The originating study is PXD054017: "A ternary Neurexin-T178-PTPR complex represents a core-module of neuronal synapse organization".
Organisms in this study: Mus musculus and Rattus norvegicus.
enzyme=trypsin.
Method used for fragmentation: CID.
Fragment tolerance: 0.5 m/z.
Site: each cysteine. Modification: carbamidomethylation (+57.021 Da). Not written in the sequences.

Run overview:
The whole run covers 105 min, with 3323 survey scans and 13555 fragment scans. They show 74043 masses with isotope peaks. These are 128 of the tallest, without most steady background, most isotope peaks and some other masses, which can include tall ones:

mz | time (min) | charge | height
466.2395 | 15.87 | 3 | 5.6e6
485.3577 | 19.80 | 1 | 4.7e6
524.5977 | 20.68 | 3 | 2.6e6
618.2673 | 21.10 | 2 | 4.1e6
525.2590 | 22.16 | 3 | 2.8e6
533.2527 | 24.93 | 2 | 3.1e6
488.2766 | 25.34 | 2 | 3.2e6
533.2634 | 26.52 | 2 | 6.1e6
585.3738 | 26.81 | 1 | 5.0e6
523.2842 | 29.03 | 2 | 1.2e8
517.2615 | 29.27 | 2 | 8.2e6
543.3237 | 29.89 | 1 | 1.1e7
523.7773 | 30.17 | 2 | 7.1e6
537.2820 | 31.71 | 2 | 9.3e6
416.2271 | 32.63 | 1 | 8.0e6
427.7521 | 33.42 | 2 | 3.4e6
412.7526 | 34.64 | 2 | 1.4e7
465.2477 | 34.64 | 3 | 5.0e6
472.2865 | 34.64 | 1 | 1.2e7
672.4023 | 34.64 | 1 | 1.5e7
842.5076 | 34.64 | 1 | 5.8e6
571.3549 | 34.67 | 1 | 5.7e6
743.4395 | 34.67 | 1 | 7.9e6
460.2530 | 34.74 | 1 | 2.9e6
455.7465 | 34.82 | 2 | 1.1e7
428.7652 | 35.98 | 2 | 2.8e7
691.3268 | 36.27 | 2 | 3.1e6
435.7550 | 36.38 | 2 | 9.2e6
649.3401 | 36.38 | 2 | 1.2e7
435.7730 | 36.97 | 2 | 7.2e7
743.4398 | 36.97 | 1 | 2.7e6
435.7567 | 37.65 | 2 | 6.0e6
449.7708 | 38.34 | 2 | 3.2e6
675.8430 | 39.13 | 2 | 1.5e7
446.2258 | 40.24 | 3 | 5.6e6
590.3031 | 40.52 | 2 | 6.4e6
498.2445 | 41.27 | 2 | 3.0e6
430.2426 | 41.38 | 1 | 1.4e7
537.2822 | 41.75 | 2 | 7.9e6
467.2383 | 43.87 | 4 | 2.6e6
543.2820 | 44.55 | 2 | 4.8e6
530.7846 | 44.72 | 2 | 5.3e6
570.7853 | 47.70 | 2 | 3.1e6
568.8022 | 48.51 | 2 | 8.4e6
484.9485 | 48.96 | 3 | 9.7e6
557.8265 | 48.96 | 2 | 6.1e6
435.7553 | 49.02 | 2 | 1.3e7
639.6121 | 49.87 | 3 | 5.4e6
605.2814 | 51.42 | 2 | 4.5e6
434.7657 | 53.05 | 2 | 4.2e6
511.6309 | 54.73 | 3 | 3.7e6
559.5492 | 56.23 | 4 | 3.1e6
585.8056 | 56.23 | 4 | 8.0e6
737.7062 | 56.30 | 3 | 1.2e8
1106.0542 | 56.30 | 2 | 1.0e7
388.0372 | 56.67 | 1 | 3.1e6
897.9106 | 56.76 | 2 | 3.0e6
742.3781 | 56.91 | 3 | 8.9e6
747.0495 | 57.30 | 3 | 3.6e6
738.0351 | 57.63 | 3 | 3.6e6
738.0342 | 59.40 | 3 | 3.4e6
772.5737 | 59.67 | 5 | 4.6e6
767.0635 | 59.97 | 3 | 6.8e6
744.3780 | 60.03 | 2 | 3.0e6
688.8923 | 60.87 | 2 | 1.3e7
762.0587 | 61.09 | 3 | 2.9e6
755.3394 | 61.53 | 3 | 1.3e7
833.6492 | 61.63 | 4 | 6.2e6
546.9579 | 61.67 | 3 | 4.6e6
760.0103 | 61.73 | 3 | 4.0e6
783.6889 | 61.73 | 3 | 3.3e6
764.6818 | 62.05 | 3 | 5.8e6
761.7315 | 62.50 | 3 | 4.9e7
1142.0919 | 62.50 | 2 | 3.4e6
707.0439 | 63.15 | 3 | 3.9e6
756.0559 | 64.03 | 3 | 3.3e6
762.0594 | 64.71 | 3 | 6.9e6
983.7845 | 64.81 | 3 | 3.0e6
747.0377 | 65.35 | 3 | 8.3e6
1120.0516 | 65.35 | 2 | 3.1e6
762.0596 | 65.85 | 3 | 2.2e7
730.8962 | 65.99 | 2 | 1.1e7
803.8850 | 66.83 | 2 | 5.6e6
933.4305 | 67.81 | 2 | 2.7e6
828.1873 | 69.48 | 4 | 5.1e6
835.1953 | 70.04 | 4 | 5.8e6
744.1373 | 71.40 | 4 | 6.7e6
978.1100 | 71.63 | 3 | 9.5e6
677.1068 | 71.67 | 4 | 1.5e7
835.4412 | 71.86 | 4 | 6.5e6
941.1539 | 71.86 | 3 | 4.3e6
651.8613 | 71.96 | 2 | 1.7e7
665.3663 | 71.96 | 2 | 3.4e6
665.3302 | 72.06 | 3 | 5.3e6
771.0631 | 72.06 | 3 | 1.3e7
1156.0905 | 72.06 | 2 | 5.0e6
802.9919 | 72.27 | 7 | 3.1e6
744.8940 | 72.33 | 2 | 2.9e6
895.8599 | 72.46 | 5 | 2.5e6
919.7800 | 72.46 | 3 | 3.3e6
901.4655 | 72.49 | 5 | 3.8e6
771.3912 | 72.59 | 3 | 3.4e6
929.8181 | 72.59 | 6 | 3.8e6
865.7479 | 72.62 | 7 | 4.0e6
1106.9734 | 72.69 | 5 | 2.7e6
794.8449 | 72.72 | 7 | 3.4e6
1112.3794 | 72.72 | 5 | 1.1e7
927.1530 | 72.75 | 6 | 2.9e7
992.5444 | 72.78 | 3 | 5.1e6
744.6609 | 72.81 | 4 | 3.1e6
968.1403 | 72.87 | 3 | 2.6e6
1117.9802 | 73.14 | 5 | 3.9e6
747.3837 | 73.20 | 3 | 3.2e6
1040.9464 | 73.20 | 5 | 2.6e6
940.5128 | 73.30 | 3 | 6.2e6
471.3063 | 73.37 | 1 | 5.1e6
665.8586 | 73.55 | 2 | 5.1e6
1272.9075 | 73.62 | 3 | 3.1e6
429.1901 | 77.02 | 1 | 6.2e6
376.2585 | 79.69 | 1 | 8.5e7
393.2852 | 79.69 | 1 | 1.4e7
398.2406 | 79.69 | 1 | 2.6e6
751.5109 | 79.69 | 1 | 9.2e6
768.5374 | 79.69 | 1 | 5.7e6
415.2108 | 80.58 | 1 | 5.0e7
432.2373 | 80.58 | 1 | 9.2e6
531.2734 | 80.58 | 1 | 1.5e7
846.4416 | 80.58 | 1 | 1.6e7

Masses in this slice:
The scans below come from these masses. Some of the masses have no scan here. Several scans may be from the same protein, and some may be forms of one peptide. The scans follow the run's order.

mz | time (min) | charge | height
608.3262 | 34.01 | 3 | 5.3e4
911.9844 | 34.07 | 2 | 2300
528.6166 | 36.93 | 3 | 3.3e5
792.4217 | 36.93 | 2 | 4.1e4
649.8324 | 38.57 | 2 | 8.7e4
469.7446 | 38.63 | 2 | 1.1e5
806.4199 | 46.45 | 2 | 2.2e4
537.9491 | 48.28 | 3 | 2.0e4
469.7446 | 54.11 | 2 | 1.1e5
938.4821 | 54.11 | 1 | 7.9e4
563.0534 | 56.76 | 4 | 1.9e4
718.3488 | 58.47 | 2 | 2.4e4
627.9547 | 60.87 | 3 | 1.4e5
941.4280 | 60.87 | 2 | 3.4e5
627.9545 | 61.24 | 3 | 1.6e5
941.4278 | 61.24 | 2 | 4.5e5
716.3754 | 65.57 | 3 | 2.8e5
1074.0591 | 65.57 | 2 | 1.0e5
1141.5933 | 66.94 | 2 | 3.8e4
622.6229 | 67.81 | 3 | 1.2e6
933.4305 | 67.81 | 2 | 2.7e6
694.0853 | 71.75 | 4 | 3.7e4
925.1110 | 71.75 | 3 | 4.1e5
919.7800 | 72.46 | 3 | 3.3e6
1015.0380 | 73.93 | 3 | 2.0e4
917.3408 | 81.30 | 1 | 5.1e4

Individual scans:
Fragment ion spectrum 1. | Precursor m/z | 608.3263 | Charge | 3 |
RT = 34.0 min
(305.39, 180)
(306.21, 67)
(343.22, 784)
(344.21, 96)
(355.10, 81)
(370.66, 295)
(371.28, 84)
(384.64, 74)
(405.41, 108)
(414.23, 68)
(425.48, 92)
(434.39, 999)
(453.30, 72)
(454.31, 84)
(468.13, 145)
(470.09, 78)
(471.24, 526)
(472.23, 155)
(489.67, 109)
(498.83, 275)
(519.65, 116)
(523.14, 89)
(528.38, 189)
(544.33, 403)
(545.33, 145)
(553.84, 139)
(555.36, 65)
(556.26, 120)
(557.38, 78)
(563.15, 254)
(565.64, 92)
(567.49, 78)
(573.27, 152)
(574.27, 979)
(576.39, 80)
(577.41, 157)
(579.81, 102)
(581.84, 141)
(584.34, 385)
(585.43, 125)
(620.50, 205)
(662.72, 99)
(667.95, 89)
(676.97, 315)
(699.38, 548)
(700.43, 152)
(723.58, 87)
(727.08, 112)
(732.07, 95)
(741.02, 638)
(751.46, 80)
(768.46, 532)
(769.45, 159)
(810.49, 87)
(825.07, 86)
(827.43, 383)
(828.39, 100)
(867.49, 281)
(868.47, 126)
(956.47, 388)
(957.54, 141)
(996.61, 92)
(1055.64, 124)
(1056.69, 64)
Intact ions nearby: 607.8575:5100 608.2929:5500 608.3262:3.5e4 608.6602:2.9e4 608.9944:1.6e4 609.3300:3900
Peak annotations: 343.22 [y3]; 384.64 [b7²⁺]; 414.23 [y7²⁺]; 434.39 [b8²⁺]; 453.30 [y4-H2O]; 471.24 [y4]; 472.23 [y4 M+1]; 498.83 [b9²⁺]; 528.38 [y9²⁺]; 553.84 [b10-H2O²⁺]; 584.34 [y5]; 585.43 [y5 M+1]; 620.50 [b11²⁺]; 667.95 [b12-H2O²⁺]; 676.97 [b12²⁺]; 699.38 [y6]; 700.43 [y6 M+1]; 732.07 [b13-H2O²⁺]; 741.02 [b13²⁺]; 768.46 [b7]; 769.45 [b7 M+1]; 825.07 [b15²⁺]; 827.43 [y7]; 828.39 [y7 M+1]; 867.49 [b8]; 868.47 [b8 M+1]; 956.47 [y8]; 957.54 [y8 M+1]; 996.61 [b9]; 1055.64 [y9]; 1056.69 [y9 M+1]
Best hit: (pyro)-QKSAKELVEQDIQPAR (0.99)
Source protein: Neuroligin-3 (Nlgn3, Q8BYM5, Mus musculus)

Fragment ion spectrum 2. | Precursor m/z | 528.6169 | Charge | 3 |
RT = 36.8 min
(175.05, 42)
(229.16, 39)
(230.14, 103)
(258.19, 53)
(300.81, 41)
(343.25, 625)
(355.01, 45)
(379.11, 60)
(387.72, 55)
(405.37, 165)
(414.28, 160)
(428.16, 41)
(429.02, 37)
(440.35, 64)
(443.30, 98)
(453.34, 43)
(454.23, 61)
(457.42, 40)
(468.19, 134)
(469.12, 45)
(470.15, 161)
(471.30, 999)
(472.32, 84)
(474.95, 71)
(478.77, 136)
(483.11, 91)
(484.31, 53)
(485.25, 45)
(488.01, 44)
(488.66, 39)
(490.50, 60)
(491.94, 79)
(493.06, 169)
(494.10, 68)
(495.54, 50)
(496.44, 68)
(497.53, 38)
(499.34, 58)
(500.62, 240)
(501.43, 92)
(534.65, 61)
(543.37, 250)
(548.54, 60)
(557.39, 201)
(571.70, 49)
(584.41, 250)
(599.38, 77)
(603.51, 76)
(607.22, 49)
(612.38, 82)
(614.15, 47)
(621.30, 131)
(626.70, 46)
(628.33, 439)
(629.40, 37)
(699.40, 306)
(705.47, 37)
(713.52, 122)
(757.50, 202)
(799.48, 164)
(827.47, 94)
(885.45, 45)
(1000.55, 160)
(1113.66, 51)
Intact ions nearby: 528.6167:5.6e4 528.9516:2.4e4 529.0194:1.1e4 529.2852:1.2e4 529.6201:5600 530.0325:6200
Compared with scan 1, this peptide measures about 239.13 Da lighter. Recurring here: that scan's y3, y4, y5, y6, y7 and y7²⁺. Moved by the same mass, divided by the ion's charge: scan 1's b8 to 628.33 (b6 here), b9 to 757.50 (b7 here), b11²⁺ to 500.62 (b9²⁺ here), b12²⁺ to 557.39 (b10²⁺ here), b13²⁺ to 621.30 (b11²⁺ here).
Peak annotations: 175.05 [y1]; 229.16 [y2-NH3]; 343.25 [y3]; 405.37 [y7-H2O²⁺]; 414.28 [y7²⁺]; 443.30 [b8²⁺]; 453.34 [y4-H2O]; 454.23 [y4-NH3]; 471.30 [y4]; 472.32 [y4 M+1]; 478.77 [y8²⁺]; 500.62 [b9²⁺]; 557.39 [b10²⁺]; 584.41 [y5]; 612.38 [b11-H2O²⁺]; 621.30 [b11²⁺]; 628.33 [b6]; 629.40 [b6 M+1]; 699.40 [y6]; 705.47 [b13²⁺]; 713.52 [y12²⁺]; 757.50 [b7]; 827.47 [y7]; 885.45 [b8]; 1000.55 [b9]; 1113.66 [b10]
Best hit: SAKELVEQDIQPAR (0.99)
Source protein: Neuroligin-3 (Nlgn3, Q8BYM5, Mus musculus)

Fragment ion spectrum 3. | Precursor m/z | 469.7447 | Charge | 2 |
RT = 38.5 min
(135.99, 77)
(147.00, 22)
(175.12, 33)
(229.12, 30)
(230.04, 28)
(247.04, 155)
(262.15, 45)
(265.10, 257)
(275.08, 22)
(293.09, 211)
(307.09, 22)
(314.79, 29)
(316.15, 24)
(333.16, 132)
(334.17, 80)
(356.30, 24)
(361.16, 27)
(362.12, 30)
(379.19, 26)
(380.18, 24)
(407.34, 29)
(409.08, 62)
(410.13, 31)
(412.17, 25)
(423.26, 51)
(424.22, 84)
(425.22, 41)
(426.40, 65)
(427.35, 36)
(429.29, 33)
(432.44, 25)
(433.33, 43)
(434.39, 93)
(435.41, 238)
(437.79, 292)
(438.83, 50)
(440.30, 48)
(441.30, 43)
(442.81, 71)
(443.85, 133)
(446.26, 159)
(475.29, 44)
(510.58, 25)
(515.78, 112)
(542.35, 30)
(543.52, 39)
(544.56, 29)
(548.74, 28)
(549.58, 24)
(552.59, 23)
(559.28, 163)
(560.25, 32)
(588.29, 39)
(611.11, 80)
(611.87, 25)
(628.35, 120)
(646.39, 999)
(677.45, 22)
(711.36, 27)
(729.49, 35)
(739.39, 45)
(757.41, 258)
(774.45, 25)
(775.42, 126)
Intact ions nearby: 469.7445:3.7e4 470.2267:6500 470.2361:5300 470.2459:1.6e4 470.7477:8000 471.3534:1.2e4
Peak annotations: 262.15 [y2]; 265.10 [a2]; 275.08 [b2-H2O]; 293.09 [b2]; 316.15 [y3-NH3]; 333.16 [y3]; 362.12 [b3-H2O]; 446.26 [y4]; 475.29 [b4-H2O]; 542.35 [y5-NH3]; 559.28 [y5]; 560.25 [y5 M+1]; 588.29 [b5-H2O]; 628.35 [y6-H2O]; 646.39 [y6]; 677.45 [b6]; 757.41 [y7-H2O]; 774.45 [b7-H2O]; 775.42 [y7]
Best hit: YT(fo)SLLADK (0.60) / (fo)-YTSLLADK (0.25)
Source protein: Neuroligin-3 (Nlgn3, Q8BYM5, Mus musculus)

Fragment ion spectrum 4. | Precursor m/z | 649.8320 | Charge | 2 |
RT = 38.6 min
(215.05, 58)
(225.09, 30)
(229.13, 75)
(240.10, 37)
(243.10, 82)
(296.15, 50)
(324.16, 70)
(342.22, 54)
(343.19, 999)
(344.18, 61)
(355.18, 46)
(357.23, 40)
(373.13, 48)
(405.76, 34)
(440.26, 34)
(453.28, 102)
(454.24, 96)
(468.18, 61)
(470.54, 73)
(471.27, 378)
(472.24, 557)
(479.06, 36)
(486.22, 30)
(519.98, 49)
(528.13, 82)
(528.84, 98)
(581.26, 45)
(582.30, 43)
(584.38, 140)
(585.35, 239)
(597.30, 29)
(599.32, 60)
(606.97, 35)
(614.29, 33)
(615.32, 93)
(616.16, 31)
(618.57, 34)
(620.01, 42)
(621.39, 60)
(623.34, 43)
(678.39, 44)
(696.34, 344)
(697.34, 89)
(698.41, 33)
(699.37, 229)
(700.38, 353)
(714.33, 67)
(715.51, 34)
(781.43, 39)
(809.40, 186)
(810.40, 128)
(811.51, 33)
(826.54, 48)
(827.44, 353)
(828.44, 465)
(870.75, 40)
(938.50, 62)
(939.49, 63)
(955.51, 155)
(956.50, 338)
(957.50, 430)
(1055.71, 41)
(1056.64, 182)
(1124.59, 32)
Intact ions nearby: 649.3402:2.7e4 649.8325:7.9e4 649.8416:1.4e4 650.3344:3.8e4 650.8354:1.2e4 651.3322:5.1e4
Peak annotations: 225.09 [b2-H2O]; 229.13 [y2-NH3]; 243.10 [b2]; 324.16 [b3-H2O]; 342.22 [b3]; 343.19 [y3]; 453.28 [b4-H2O]; 471.27 [b4]; 472.24 [y4]; 528.84 [y9²⁺]; 581.26 [b5-H2O]; 585.35 [y5]; 599.32 [b5]; 696.34 [b6-H2O]; 700.38 [y6]; 714.33 [b6]; 715.51 [b6 M+1]; 809.40 [b7-H2O]; 827.44 [b7]; 828.44 [y7]; 938.50 [b8-H2O]; 956.50 [b8]; 957.50 [y8]; 1056.64 [y9]; 1124.59 [b10]
Best hit: ELVEQDIQ(deam)PAR (0.99)
Source protein: Neuroligin-3 (Nlgn3, Q8BYM5, Mus musculus)

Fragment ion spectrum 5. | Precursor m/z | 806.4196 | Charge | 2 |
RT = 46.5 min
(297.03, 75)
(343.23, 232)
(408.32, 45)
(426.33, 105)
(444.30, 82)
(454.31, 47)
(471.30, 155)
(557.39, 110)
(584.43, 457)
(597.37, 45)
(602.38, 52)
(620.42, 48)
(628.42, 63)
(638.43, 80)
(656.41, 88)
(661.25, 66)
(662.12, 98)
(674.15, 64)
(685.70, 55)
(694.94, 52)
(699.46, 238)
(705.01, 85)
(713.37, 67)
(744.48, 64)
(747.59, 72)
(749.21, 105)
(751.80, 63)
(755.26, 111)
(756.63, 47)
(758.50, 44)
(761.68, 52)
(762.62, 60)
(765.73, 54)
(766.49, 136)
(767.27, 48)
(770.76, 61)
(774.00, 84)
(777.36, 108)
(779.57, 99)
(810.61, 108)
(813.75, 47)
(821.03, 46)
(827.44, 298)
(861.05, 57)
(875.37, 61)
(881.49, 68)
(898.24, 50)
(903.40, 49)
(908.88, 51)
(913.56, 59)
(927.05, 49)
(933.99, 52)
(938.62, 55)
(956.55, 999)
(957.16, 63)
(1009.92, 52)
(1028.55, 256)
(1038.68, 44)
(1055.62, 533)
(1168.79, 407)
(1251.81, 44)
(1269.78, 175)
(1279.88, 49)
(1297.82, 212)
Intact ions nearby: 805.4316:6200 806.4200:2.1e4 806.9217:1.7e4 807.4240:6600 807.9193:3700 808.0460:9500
Against scan 2, this peptide measures about 28.00 Da heavier. Recurring here: that scan's y3, y4, y5, y6 and y7. Shifted by that mass: that scan's b6 to 656.41, b8 to 913.56, b9 to 1028.55.
Peak annotations: 343.23 [y3]; 426.33 [b4-H2O]; 444.30 [b4]; 454.31 [y4-NH3]; 471.30 [y4]; 557.39 [b5]; 584.43 [y5]; 628.42 [a6]; 638.43 [b6-H2O]; 656.41 [b6]; 699.46 [y6]; 749.21 [y13²⁺]; 827.44 [y7]; 913.56 [b8]; 938.62 [y8-H2O]; 956.55 [y8]; 1028.55 [b9]; 1038.68 [y9-NH3]; 1055.62 [y9]; 1168.79 [y10]; 1251.81 [b11-H2O]; 1269.78 [b11]; 1297.82 [y11]
Best hit: (fo)-SAKELVEQDIQPAR (0.70) / S(fo)AKELVEQDIQPAR (0.15) / anything else (0.15)
Source protein: Neuroligin-3 (Nlgn3, Q8BYM5, Mus musculus)

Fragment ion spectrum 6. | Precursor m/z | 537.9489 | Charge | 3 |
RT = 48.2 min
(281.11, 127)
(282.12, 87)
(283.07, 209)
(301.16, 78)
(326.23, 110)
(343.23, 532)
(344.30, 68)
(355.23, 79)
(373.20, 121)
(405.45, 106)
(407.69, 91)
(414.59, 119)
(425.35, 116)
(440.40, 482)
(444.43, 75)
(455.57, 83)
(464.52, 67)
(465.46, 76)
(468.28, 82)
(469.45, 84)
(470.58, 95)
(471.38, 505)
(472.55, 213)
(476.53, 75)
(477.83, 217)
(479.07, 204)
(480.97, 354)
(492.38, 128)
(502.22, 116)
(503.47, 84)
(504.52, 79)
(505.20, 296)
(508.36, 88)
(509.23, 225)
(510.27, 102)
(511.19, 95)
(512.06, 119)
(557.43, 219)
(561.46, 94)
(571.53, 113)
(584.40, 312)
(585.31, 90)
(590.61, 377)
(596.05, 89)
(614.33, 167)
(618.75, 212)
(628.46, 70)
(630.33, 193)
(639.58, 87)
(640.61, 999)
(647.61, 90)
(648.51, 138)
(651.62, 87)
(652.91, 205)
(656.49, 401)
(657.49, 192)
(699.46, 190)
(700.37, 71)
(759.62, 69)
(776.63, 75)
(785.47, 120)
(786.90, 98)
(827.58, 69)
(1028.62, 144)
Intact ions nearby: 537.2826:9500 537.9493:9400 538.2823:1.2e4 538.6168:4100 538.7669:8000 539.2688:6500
Against scan 2, this peptide measures about 28.00 Da heavier. Recurring here: that scan's y3, y4, y5, y6, y7 and y7²⁺. Moved by the same mass, divided by the ion's charge: that scan's b6 to 656.49, b7 to 785.47, b9 to 1028.62, b10²⁺ to 571.53.
Peak annotations: 326.23 [y3-NH3]; 343.23 [y3]; 414.59 [y7²⁺]; 444.43 [b4]; 471.38 [y4]; 472.55 [y4 M+1]; 557.43 [b5]; 571.53 [b10²⁺]; 584.40 [y5]; 585.31 [y5 M+1]; 628.46 [a6]; 640.61 [y11-H2O²⁺]; 656.49 [b6]; 657.49 [b6 M+1]; 699.46 [y6]; 700.37 [y6 M+1]; 785.47 [b7]; 827.58 [y7]; 1028.62 [b9]
Best hit: (fo)-SAKELVEQDIQPAR (0.60) / S(fo)AKELVEQDIQPAR (0.20) / anything else (0.20)
Source protein: Neuroligin-3 (Nlgn3, Q8BYM5, Mus musculus), if the peptide is right

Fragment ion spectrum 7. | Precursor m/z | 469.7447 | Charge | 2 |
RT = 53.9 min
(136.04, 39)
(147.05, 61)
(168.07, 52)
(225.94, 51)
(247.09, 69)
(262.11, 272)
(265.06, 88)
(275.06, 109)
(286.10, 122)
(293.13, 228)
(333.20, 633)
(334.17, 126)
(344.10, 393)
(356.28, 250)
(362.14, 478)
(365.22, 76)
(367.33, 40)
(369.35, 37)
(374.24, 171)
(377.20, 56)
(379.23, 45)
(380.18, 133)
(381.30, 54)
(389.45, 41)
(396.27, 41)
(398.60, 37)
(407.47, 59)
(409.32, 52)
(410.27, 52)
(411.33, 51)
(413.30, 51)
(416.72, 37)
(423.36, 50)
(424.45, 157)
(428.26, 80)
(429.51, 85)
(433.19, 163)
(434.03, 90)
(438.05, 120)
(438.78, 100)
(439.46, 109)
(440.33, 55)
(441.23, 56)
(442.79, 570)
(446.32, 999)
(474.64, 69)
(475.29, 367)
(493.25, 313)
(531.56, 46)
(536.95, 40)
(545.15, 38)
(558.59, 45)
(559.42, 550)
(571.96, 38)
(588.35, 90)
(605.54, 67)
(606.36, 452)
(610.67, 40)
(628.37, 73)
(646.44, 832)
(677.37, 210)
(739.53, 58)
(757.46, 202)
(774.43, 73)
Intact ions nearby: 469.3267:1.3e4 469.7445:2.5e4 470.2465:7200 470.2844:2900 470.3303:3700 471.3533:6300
Peak annotations: 136.04 [Y immonium]; 147.05 [y1]; 262.11 [y2]; 265.06 [a2]; 275.06 [b2-H2O]; 293.13 [b2]; 333.20 [y3]; 362.14 [b3-H2O]; 374.24 [y7²⁺]; 380.18 [b3]; 428.26 [y4-H2O]; 446.32 [y4]; 475.29 [b4-H2O]; 493.25 [b4]; 559.42 [y5]; 588.35 [b5-H2O]; 606.36 [b5]; 628.37 [y6-H2O]; 646.44 [y6]; 677.37 [b6]; 774.43 [b7-H2O]
Best hit: (fo)-YTSLLADK (0.85) / anything else (0.15)
Source protein: Neuroligin-3 (Nlgn3, Q8BYM5, Mus musculus)

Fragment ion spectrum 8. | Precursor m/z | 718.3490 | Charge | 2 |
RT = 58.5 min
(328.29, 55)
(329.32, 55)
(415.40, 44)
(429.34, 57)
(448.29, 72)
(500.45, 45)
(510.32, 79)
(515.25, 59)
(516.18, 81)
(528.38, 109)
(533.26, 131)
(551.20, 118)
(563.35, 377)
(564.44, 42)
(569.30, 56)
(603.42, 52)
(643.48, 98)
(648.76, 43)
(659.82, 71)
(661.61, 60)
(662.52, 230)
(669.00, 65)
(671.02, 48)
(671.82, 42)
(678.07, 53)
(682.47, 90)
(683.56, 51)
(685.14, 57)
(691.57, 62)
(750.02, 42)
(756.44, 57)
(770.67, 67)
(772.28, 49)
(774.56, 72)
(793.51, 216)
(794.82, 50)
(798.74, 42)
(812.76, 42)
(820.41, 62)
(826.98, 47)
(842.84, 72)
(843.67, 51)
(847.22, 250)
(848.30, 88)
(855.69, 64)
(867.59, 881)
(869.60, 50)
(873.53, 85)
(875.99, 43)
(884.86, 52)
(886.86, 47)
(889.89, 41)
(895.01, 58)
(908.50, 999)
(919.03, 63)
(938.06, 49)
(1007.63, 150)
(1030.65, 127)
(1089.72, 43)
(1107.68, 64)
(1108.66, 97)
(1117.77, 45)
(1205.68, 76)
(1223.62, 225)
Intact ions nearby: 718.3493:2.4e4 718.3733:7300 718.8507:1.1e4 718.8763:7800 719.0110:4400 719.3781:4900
Peak annotations: 328.29 [b3]; 429.34 [b4]; 448.29 [y3]; 500.45 [a5]; 510.32 [b5-H2O]; 528.38 [b5]; 563.35 [y4]; 564.44 [y4 M+1]; 643.48 [b6]; 662.52 [y5]; 669.00 [y11²⁺]; 756.44 [b7-H2O]; 774.56 [b7]; 793.51 [y6]; 873.53 [b8]; 908.50 [y7]; 1007.63 [y8]; 1108.66 [y9]; 1205.68 [y10-H2O]; 1223.62 [y10]
Best hit: VLDTVDMVDCLR (0.99)
Source protein: Neuroligin-3 (Nlgn3, Q8BYM5, Mus musculus)

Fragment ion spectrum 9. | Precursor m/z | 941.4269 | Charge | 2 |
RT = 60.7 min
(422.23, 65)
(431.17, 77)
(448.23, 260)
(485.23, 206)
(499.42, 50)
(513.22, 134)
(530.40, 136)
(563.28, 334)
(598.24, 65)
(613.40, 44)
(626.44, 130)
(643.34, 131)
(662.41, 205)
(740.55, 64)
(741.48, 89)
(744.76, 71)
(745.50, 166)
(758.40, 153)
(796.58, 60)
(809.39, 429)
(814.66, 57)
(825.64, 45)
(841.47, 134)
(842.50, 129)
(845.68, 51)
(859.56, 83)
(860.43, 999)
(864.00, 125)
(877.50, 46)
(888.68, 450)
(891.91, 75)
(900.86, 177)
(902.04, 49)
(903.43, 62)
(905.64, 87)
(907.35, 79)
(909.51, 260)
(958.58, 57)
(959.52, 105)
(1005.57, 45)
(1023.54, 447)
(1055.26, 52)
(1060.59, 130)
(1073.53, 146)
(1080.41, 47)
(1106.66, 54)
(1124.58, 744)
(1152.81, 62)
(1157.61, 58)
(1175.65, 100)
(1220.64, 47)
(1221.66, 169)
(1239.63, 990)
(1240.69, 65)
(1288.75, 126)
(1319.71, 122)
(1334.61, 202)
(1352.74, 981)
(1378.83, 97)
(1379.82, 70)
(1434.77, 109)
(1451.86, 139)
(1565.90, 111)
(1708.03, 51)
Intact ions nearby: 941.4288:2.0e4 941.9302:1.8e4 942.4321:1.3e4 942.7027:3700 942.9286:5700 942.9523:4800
Against scan 8, this peptide measures about 446.16 Da heavier. The peaks in common include that scan's y3, y4 and y5. Shifted by that mass, divided by the ion's charge: scan 8's b7 to 1220.64 (b11 here), b8 to 1319.71 (b12 here), y6 to 1239.63 (y10 here), y11²⁺ to 891.91 (y15²⁺ here).
Peak annotations: 431.17 [b4]; 448.23 [y3]; 513.22 [b5-NH3]; 530.40 [b5]; 563.28 [y4]; 626.44 [b6-NH3]; 643.34 [b6]; 662.41 [y5]; 740.55 [b7-H2O]; 741.48 [b7-NH3]; 758.40 [b7]; 809.39 [y6]; 841.47 [b8-H2O]; 859.56 [b8]; 891.91 [y15²⁺]; 907.35 [y7-NH3]; 958.58 [b9]; 1005.57 [y8-H2O]; 1023.54 [y8]; 1073.53 [b10]; 1106.66 [y9-H2O]; 1124.58 [y9]; 1220.64 [b11]; 1221.66 [y10-H2O]; 1239.63 [y10]; 1240.69 [y10 M+1]; 1319.71 [b12]; 1334.61 [y11-H2O]; 1352.74 [y11]; 1434.77 [b13 or y12-NH3]; 1451.86 [y12]; 1565.90 [y13]
Best hit: VGCNVLDTVDM(ox)VDCLR (0.99)
Source protein: Neuroligin-3 (Nlgn3, Q8BYM5, Mus musculus)

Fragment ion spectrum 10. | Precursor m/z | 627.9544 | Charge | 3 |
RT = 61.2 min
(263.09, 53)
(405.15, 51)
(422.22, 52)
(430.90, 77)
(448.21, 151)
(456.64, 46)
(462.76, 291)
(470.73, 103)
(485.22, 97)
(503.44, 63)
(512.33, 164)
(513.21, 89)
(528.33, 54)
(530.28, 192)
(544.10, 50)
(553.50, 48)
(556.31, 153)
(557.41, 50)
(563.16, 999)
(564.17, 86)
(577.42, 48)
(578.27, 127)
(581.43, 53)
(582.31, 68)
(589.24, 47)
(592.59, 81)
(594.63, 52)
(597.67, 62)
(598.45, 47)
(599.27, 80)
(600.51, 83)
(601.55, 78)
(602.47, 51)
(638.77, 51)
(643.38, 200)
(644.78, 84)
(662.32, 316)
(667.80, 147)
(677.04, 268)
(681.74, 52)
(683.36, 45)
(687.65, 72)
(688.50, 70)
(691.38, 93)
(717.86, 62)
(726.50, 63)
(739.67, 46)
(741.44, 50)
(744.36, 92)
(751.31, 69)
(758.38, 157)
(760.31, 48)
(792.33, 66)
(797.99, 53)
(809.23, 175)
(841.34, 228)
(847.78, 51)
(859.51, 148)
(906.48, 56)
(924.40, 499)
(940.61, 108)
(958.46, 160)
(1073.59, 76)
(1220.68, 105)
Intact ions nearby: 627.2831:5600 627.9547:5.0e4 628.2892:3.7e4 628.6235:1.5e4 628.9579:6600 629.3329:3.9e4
Same neutral mass as scan 9, in a different charge state and at about the same time. The peaks in common include that scan's b6, b7, b8, b9, b10, b11, y3 and y5.
Peak annotations: 405.15 [y6²⁺]; 448.21 [y3]; 462.76 [y7²⁺]; 470.73 [b9-H2O²⁺]; 512.33 [y8²⁺ or b5-H2O]; 528.33 [b10-H2O²⁺]; 530.28 [b5]; 563.16 [y4 or y9²⁺]; 643.38 [b6]; 662.32 [y5]; 667.80 [y11-H2O²⁺]; 677.04 [y11²⁺]; 726.50 [y12²⁺]; 758.38 [b7]; 792.33 [y6-NH3]; 797.99 [b14²⁺]; 859.51 [b8]; 906.48 [y7-H2O]; 924.40 [y7]; 958.46 [b9]; 1073.59 [b10]; 1220.68 [b11]
Best hit: VGCNVLDTVDM(ox)VDCLR (0.99)
Source protein: Neuroligin-3 (Nlgn3, Q8BYM5, Mus musculus)

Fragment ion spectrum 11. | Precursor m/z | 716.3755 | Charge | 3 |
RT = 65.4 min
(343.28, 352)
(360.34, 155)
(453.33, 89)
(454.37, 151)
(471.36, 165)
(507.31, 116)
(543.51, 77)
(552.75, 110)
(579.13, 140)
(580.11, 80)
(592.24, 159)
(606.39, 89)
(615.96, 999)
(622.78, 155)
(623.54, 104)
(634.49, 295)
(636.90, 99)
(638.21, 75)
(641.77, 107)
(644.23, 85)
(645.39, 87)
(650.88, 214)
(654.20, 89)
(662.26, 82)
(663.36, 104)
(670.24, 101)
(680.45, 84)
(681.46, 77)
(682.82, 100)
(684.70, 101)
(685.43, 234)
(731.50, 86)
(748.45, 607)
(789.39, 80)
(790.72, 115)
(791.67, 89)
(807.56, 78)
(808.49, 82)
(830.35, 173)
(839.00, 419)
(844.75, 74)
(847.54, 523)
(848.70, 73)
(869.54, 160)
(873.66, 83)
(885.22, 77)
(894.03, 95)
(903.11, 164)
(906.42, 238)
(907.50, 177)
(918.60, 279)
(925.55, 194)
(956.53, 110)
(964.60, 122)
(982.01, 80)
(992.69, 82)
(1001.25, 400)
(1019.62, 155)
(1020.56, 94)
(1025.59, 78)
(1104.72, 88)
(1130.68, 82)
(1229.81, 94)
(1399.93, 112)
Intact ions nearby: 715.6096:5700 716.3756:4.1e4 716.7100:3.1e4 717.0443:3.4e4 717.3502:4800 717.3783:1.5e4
Peak annotations: 343.28 [y3]; 453.33 [y4-H2O]; 454.37 [y4-NH3]; 471.36 [y4]; 606.39 [b12-H2O²⁺]; 634.49 [y5]; 650.88 [b13²⁺]; 685.43 [b7]; 748.45 [y6]; 789.39 [y14²⁺]; 839.00 [b16²⁺]; 847.54 [y7]; 848.70 [y7 M+1]; 869.54 [b9]; 894.03 [b17-H2O²⁺]; 903.11 [b17²⁺]; 918.60 [y8]; 925.55 [y17²⁺]; 956.53 [b10]; 982.01 [y18²⁺]; 1001.25 [b19²⁺]; 1025.59 [b11-H2O]; 1104.72 [y9]; 1229.81 [b12]
Best hit: AIIQSGS(fo)ALSSWAVNYQPVK (0.50) / AIIQS(fo)GSALSSWAVNYQPVK (0.20) / (fo)-AIIQSGSALSSWAVNYQPVK (0.15) / anything else (0.15)
Source protein: Neuroligin-3 (Nlgn3, Q8BYM5, Mus musculus)

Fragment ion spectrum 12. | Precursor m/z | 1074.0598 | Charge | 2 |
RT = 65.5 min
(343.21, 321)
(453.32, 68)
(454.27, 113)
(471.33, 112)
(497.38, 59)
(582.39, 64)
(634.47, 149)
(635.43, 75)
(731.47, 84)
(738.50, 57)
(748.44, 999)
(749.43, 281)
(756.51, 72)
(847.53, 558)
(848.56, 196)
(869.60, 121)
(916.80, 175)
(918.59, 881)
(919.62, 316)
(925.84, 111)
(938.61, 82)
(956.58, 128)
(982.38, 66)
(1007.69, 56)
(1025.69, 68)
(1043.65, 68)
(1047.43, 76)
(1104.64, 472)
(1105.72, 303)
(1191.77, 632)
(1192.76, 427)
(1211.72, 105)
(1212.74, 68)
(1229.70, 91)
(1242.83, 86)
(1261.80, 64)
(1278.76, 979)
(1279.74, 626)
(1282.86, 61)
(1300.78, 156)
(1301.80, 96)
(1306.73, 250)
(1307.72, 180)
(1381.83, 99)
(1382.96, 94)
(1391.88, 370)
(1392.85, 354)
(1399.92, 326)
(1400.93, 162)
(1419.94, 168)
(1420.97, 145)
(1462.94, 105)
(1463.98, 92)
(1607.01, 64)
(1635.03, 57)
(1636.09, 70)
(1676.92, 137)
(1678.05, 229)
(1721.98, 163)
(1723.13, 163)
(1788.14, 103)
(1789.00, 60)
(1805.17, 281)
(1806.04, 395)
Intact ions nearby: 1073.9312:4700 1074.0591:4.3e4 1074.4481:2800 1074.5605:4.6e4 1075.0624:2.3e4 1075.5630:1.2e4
Peak annotations: 343.21 [y3]; 453.32 [y4-H2O]; 454.27 [y4-NH3]; 471.33 [y4]; 634.47 [y5]; 635.43 [y5 M+1]; 731.47 [y6-NH3]; 738.50 [b8-H2O]; 748.44 [y6]; 749.43 [y6 M+1]; 756.51 [b8]; 847.53 [y7]; 848.56 [y7 M+1]; 869.60 [b9]; 916.80 [y17-H2O²⁺]; 918.59 [y8]; 919.62 [y8 M+1]; 925.84 [y17²⁺]; 938.61 [b10-H2O]; 956.58 [b10]; 982.38 [y18²⁺]; 1025.69 [b11-H2O]; 1043.65 [b11]; 1104.64 [y9]; 1105.72 [y9 M+1]; 1191.77 [y10]; 1192.76 [y10 M+1]; 1211.72 [b12-H2O]; 1229.70 [b12]; 1261.80 [y11-NH3]; 1278.76 [y11]; 1279.74 [y11 M+1]; 1282.86 [b13-H2O]; 1300.78 [b13]; 1301.80 [b13 M+1]; 1381.83 [b14-H2O]; 1382.96 [b14-H2O M+1]; 1391.88 [y12]; 1392.85 [y12 M+1]; 1399.92 [b14]; 1400.93 [b14 M+1]; 1462.94 [y13]; 1463.98 [y13 M+1]; 1607.01 [y15]; 1676.92 [b16]; 1721.98 [y16]; 1723.13 [y16 M+1]
Best hit: AIIQS(fo)GSALSSWAVNYQPVK (0.35) / AIIQSGS(fo)ALSSWAVNYQPVK (0.35) / (fo)-AIIQSGSALSSWAVNYQPVK (0.15)
Source protein: Neuroligin-3 (Nlgn3, Q8BYM5, Mus musculus)

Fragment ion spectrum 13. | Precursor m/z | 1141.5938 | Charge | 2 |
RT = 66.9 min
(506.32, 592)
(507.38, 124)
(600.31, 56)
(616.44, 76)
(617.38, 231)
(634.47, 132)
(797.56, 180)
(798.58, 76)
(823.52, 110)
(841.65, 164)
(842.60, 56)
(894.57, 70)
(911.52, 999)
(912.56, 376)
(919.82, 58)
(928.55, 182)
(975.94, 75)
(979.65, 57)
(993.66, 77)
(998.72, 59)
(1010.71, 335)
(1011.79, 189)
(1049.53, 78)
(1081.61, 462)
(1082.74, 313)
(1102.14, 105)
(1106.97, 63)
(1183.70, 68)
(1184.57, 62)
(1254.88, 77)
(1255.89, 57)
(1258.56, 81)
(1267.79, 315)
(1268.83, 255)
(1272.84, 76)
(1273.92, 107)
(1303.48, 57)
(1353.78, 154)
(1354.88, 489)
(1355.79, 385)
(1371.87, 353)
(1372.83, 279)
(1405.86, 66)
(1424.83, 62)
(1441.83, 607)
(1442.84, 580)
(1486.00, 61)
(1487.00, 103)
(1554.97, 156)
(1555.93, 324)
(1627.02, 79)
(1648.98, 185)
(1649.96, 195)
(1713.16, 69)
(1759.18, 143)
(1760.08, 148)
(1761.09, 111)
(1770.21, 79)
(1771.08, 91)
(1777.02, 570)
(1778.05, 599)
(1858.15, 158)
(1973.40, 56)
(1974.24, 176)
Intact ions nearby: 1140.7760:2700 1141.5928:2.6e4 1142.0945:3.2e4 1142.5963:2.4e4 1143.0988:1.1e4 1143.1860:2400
Peak annotations: 506.32 [y4]; 507.38 [y4 M+1]; 616.44 [y5-H2O]; 617.38 [y5-NH3]; 634.47 [y5]; 797.56 [y6]; 798.58 [y6 M+1]; 823.52 [b9-H2O]; 841.65 [b9]; 842.60 [b9 M+1]; 894.57 [y7-NH3]; 911.52 [y7]; 912.56 [y7 M+1]; 928.55 [b10]; 993.66 [y8-NH3]; 998.72 [b11-NH3]; 1010.71 [y8]; 1011.79 [y8 M+1]; 1049.53 [y19²⁺]; 1081.61 [y9]; 1082.74 [y9 M+1]; 1183.70 [b12-H2O]; 1184.57 [b12-H2O M+1]; 1254.88 [b13-H2O]; 1267.79 [y10]; 1268.83 [y10 M+1]; 1272.84 [b13]; 1353.78 [b14-H2O]; 1354.88 [y11]; 1355.79 [y11 M+1]; 1371.87 [b14]; 1372.83 [b14 M+1]; 1424.83 [y12-NH3]; 1441.83 [y12]; 1442.84 [y12 M+1]; 1486.00 [b15]; 1554.97 [y13]; 1648.98 [b16]; 1649.96 [b16 M+1]; 1713.16 [y15]; 1770.21 [y16]; 1771.08 [y16 M+1]; 1777.02 [b17]; 1778.05 [b17 M+1]
Best hit: AIIQSGSALSSWAVNYQPVKY (0.99)
Source protein: Neuroligin-3 (Nlgn3, Q8BYM5, Mus musculus)

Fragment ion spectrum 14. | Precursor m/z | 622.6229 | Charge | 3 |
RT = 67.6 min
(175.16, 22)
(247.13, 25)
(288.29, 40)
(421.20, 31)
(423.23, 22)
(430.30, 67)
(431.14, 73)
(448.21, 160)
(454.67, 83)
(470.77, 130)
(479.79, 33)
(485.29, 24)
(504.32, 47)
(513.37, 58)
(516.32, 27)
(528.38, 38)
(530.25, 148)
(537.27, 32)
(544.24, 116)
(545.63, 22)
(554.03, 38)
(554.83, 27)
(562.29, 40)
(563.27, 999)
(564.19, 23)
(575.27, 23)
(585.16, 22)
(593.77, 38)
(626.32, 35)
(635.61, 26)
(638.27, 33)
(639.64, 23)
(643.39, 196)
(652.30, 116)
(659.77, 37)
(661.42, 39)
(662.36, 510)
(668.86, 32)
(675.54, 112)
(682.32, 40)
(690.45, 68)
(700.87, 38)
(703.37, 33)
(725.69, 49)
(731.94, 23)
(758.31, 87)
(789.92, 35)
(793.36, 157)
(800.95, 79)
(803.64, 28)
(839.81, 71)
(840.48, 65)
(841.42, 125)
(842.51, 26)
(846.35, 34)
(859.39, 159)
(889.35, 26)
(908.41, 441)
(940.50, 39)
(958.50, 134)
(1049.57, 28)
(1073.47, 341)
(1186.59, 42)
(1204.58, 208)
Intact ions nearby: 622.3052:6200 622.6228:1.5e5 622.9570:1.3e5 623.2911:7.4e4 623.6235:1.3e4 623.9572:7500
Against scan 9, this peptide measures about 15.99 Da lighter. Recurring here: that scan's b5, b7, b8, b9, b10, y3, y4 and y5. Shifted by that mass: that scan's b11 to 1204.58, y6 to 793.36.
Peak annotations: 175.16 [y1]; 288.29 [y2]; 421.20 [b8-H2O²⁺]; 431.14 [b4]; 448.21 [y3]; 454.67 [y7²⁺]; 470.77 [b9-H2O²⁺]; 479.79 [b9²⁺]; 504.32 [y8²⁺]; 530.25 [b5]; 537.27 [b10²⁺]; 563.27 [y4]; 564.19 [y4 M+1]; 593.77 [b11-H2O²⁺]; 626.32 [b6-NH3]; 643.39 [b6 or b12-H2O²⁺]; 652.30 [b12²⁺]; 662.36 [y5]; 668.86 [y11²⁺]; 700.87 [b13-H2O²⁺]; 758.31 [b7]; 789.92 [b14²⁺]; 793.36 [y6]; 841.42 [b8-H2O]; 842.51 [b8-H2O M+1]; 859.39 [b8]; 908.41 [y7]; 940.50 [b9-H2O]; 958.50 [b9]; 1073.47 [b10]; 1204.58 [b11]
Best hit: VGCNVLDTVDMVDCLR (0.99)
Source protein: Neuroligin-3 (Nlgn3, Q8BYM5, Mus musculus)

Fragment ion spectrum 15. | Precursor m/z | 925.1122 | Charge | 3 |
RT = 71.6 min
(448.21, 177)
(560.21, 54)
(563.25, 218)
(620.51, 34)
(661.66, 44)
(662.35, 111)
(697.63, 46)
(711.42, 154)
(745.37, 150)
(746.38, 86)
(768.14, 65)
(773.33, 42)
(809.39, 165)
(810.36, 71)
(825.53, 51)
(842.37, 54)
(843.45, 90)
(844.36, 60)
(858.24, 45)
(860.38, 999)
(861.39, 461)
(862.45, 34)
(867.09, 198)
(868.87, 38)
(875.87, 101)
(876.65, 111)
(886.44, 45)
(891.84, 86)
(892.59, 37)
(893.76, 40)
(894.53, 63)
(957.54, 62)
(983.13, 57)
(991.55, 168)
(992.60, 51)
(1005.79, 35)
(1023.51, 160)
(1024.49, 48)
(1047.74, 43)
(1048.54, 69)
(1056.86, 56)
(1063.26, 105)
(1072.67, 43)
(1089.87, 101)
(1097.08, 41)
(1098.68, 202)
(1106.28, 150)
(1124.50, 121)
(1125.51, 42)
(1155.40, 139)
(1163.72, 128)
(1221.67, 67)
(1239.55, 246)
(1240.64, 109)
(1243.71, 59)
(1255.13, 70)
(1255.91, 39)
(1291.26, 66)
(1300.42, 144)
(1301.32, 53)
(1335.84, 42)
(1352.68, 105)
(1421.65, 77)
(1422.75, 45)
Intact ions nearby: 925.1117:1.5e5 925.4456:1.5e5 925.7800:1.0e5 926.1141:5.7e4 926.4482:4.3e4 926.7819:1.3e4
Against scan 10, this peptide measures about 891.47 Da heavier. The peaks in common include scan 10's y3 and y5. Shifted by that mass, divided by the ion's charge: scan 10's b5 to 1421.65 (b13 here), b14²⁺ to 1243.71 (b22²⁺ here).
Peak annotations: 448.21 [y3]; 563.25 [y4]; 662.35 [y5]; 711.42 [b13²⁺]; 768.14 [b14²⁺]; 809.39 [y6]; 810.36 [y6 M+1]; 825.53 [b15²⁺]; 867.09 [b16-H2O²⁺]; 875.87 [b16²⁺]; 891.84 [y15²⁺]; 892.59 [b8]; 983.13 [b18²⁺]; 991.55 [b9]; 992.60 [b9 M+1]; 1023.51 [y8]; 1024.49 [y8 M+1]; 1048.54 [b10]; 1063.26 [y18²⁺]; 1097.08 [b20-H2O²⁺]; 1098.68 [y19²⁺]; 1106.28 [b20²⁺]; 1124.50 [y9]; 1125.51 [y9 M+1]; 1155.40 [y20²⁺]; 1163.72 [b21²⁺]; 1239.55 [y10]; 1240.64 [y10 M+1]; 1243.71 [b22²⁺]; 1255.13 [y22²⁺]; 1300.42 [b23²⁺]; 1352.68 [y11]; 1421.65 [b13]; 1422.75 [b13 M+1]
Best hit: YTSLLADKVGCNVLDTVDM(ox)VDCLR (0.99)
Source protein: Neuroligin-3 (Nlgn3, Q8BYM5, Mus musculus)

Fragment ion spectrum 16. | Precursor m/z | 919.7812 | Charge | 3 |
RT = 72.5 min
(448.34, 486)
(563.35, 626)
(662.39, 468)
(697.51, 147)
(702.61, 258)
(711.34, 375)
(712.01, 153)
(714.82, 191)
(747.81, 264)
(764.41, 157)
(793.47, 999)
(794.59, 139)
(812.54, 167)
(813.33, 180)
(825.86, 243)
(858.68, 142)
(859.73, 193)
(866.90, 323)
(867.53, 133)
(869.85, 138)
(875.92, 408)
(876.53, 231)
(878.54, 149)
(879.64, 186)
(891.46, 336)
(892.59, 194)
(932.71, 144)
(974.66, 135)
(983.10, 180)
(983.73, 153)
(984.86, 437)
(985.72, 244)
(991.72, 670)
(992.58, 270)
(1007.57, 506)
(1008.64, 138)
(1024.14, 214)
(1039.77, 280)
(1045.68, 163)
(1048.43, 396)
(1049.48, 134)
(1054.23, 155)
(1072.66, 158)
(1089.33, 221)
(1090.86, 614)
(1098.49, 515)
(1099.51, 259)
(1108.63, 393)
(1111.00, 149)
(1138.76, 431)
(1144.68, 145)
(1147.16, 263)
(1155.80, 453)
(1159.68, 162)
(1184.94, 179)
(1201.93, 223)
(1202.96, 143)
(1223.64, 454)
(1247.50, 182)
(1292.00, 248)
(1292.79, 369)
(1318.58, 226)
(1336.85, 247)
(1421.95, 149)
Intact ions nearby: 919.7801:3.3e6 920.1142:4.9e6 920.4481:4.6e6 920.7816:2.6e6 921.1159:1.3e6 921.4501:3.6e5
Compared with scan 15, the neutral mass is about 15.99 Da lighter. Recurring here: scan 15's b9, b13, b13²⁺, b16²⁺, b18²⁺, y3, y4 and y5. Moved by the same mass, divided by the ion's charge: scan 15's b20²⁺ to 1098.49, b21²⁺ to 1155.80, y6 to 793.47, y8 to 1007.57, y9 to 1108.63.
Peak annotations: 448.34 [y3]; 563.35 [y4]; 662.39 [y5]; 702.61 [b13-H2O²⁺]; 711.34 [b13²⁺]; 764.41 [b7]; 793.47 [y6]; 794.59 [y6 M+1]; 875.92 [b16²⁺]; 891.46 [y7-NH3]; 983.10 [b18²⁺]; 991.72 [b9]; 992.58 [b9 M+1]; 1007.57 [y8]; 1008.64 [y8 M+1]; 1039.77 [b19-H2O²⁺]; 1048.43 [b19²⁺]; 1089.33 [b20-H2O²⁺]; 1090.86 [y19²⁺]; 1098.49 [b20²⁺]; 1108.63 [y9]; 1155.80 [b21²⁺]; 1223.64 [y10]; 1247.50 [y22²⁺]; 1336.85 [y11]; 1421.95 [b13]
Best hit: YTSLLADKVGCNVLDTVDMVDCLR (0.99)
Source protein: Neuroligin-3 (Nlgn3, Q8BYM5, Mus musculus)

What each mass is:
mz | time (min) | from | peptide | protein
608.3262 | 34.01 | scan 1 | (pyro)-QKSAKELVEQDIQPAR | Nlgn3
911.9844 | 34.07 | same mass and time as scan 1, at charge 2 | (pyro)-QKSAKELVEQDIQPAR | Nlgn3
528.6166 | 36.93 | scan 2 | SAKELVEQDIQPAR | Nlgn3
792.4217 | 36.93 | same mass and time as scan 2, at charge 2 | SAKELVEQDIQPAR | Nlgn3
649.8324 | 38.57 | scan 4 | ELVEQDIQ(deam)PAR | Nlgn3
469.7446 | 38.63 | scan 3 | YT(fo)SLLADK (site uncertain) | Nlgn3
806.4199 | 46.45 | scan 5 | (fo)-SAKELVEQDIQPAR (site uncertain) | Nlgn3
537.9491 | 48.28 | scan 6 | (fo)-SAKELVEQDIQPAR (uncertain) | Nlgn3, if the peptide is right
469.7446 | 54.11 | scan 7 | (fo)-YTSLLADK | Nlgn3
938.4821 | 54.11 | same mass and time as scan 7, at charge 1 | (fo)-YTSLLADK | Nlgn3
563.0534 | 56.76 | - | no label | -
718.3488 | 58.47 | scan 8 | VLDTVDMVDCLR | Nlgn3
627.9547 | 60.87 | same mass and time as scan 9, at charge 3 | VGCNVLDTVDM(ox)VDCLR | Nlgn3
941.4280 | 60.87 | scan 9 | VGCNVLDTVDM(ox)VDCLR | Nlgn3
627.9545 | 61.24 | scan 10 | VGCNVLDTVDM(ox)VDCLR | Nlgn3
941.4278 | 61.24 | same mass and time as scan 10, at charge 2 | VGCNVLDTVDM(ox)VDCLR | Nlgn3
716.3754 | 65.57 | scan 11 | AIIQSGS(fo)ALSSWAVNYQPVK (site uncertain) | Nlgn3
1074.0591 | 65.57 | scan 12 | AIIQS(fo)GSALSSWAVNYQPVK (site uncertain) | Nlgn3
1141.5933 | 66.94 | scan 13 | AIIQSGSALSSWAVNYQPVKY | Nlgn3
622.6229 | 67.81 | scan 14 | VGCNVLDTVDMVDCLR | Nlgn3
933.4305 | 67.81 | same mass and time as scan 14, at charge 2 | VGCNVLDTVDMVDCLR | Nlgn3
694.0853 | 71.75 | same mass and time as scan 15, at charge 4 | YTSLLADKVGCNVLDTVDM(ox)VDCLR | Nlgn3
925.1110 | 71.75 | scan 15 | YTSLLADKVGCNVLDTVDM(ox)VDCLR | Nlgn3
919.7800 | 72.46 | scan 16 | YTSLLADKVGCNVLDTVDMVDCLR | Nlgn3
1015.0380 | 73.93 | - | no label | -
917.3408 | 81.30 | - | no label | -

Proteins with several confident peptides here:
- Scans 1, 2, 3, 4, 5, 7, 8, 9, 10, 11, 12, 13, 14, 15 and 16: 9 peptides of Neuroligin-3 (Nlgn3, Q8BYM5, Mus musculus). These scans cover residues 287-346 of its 825 residues. Scan 6 may belong here too.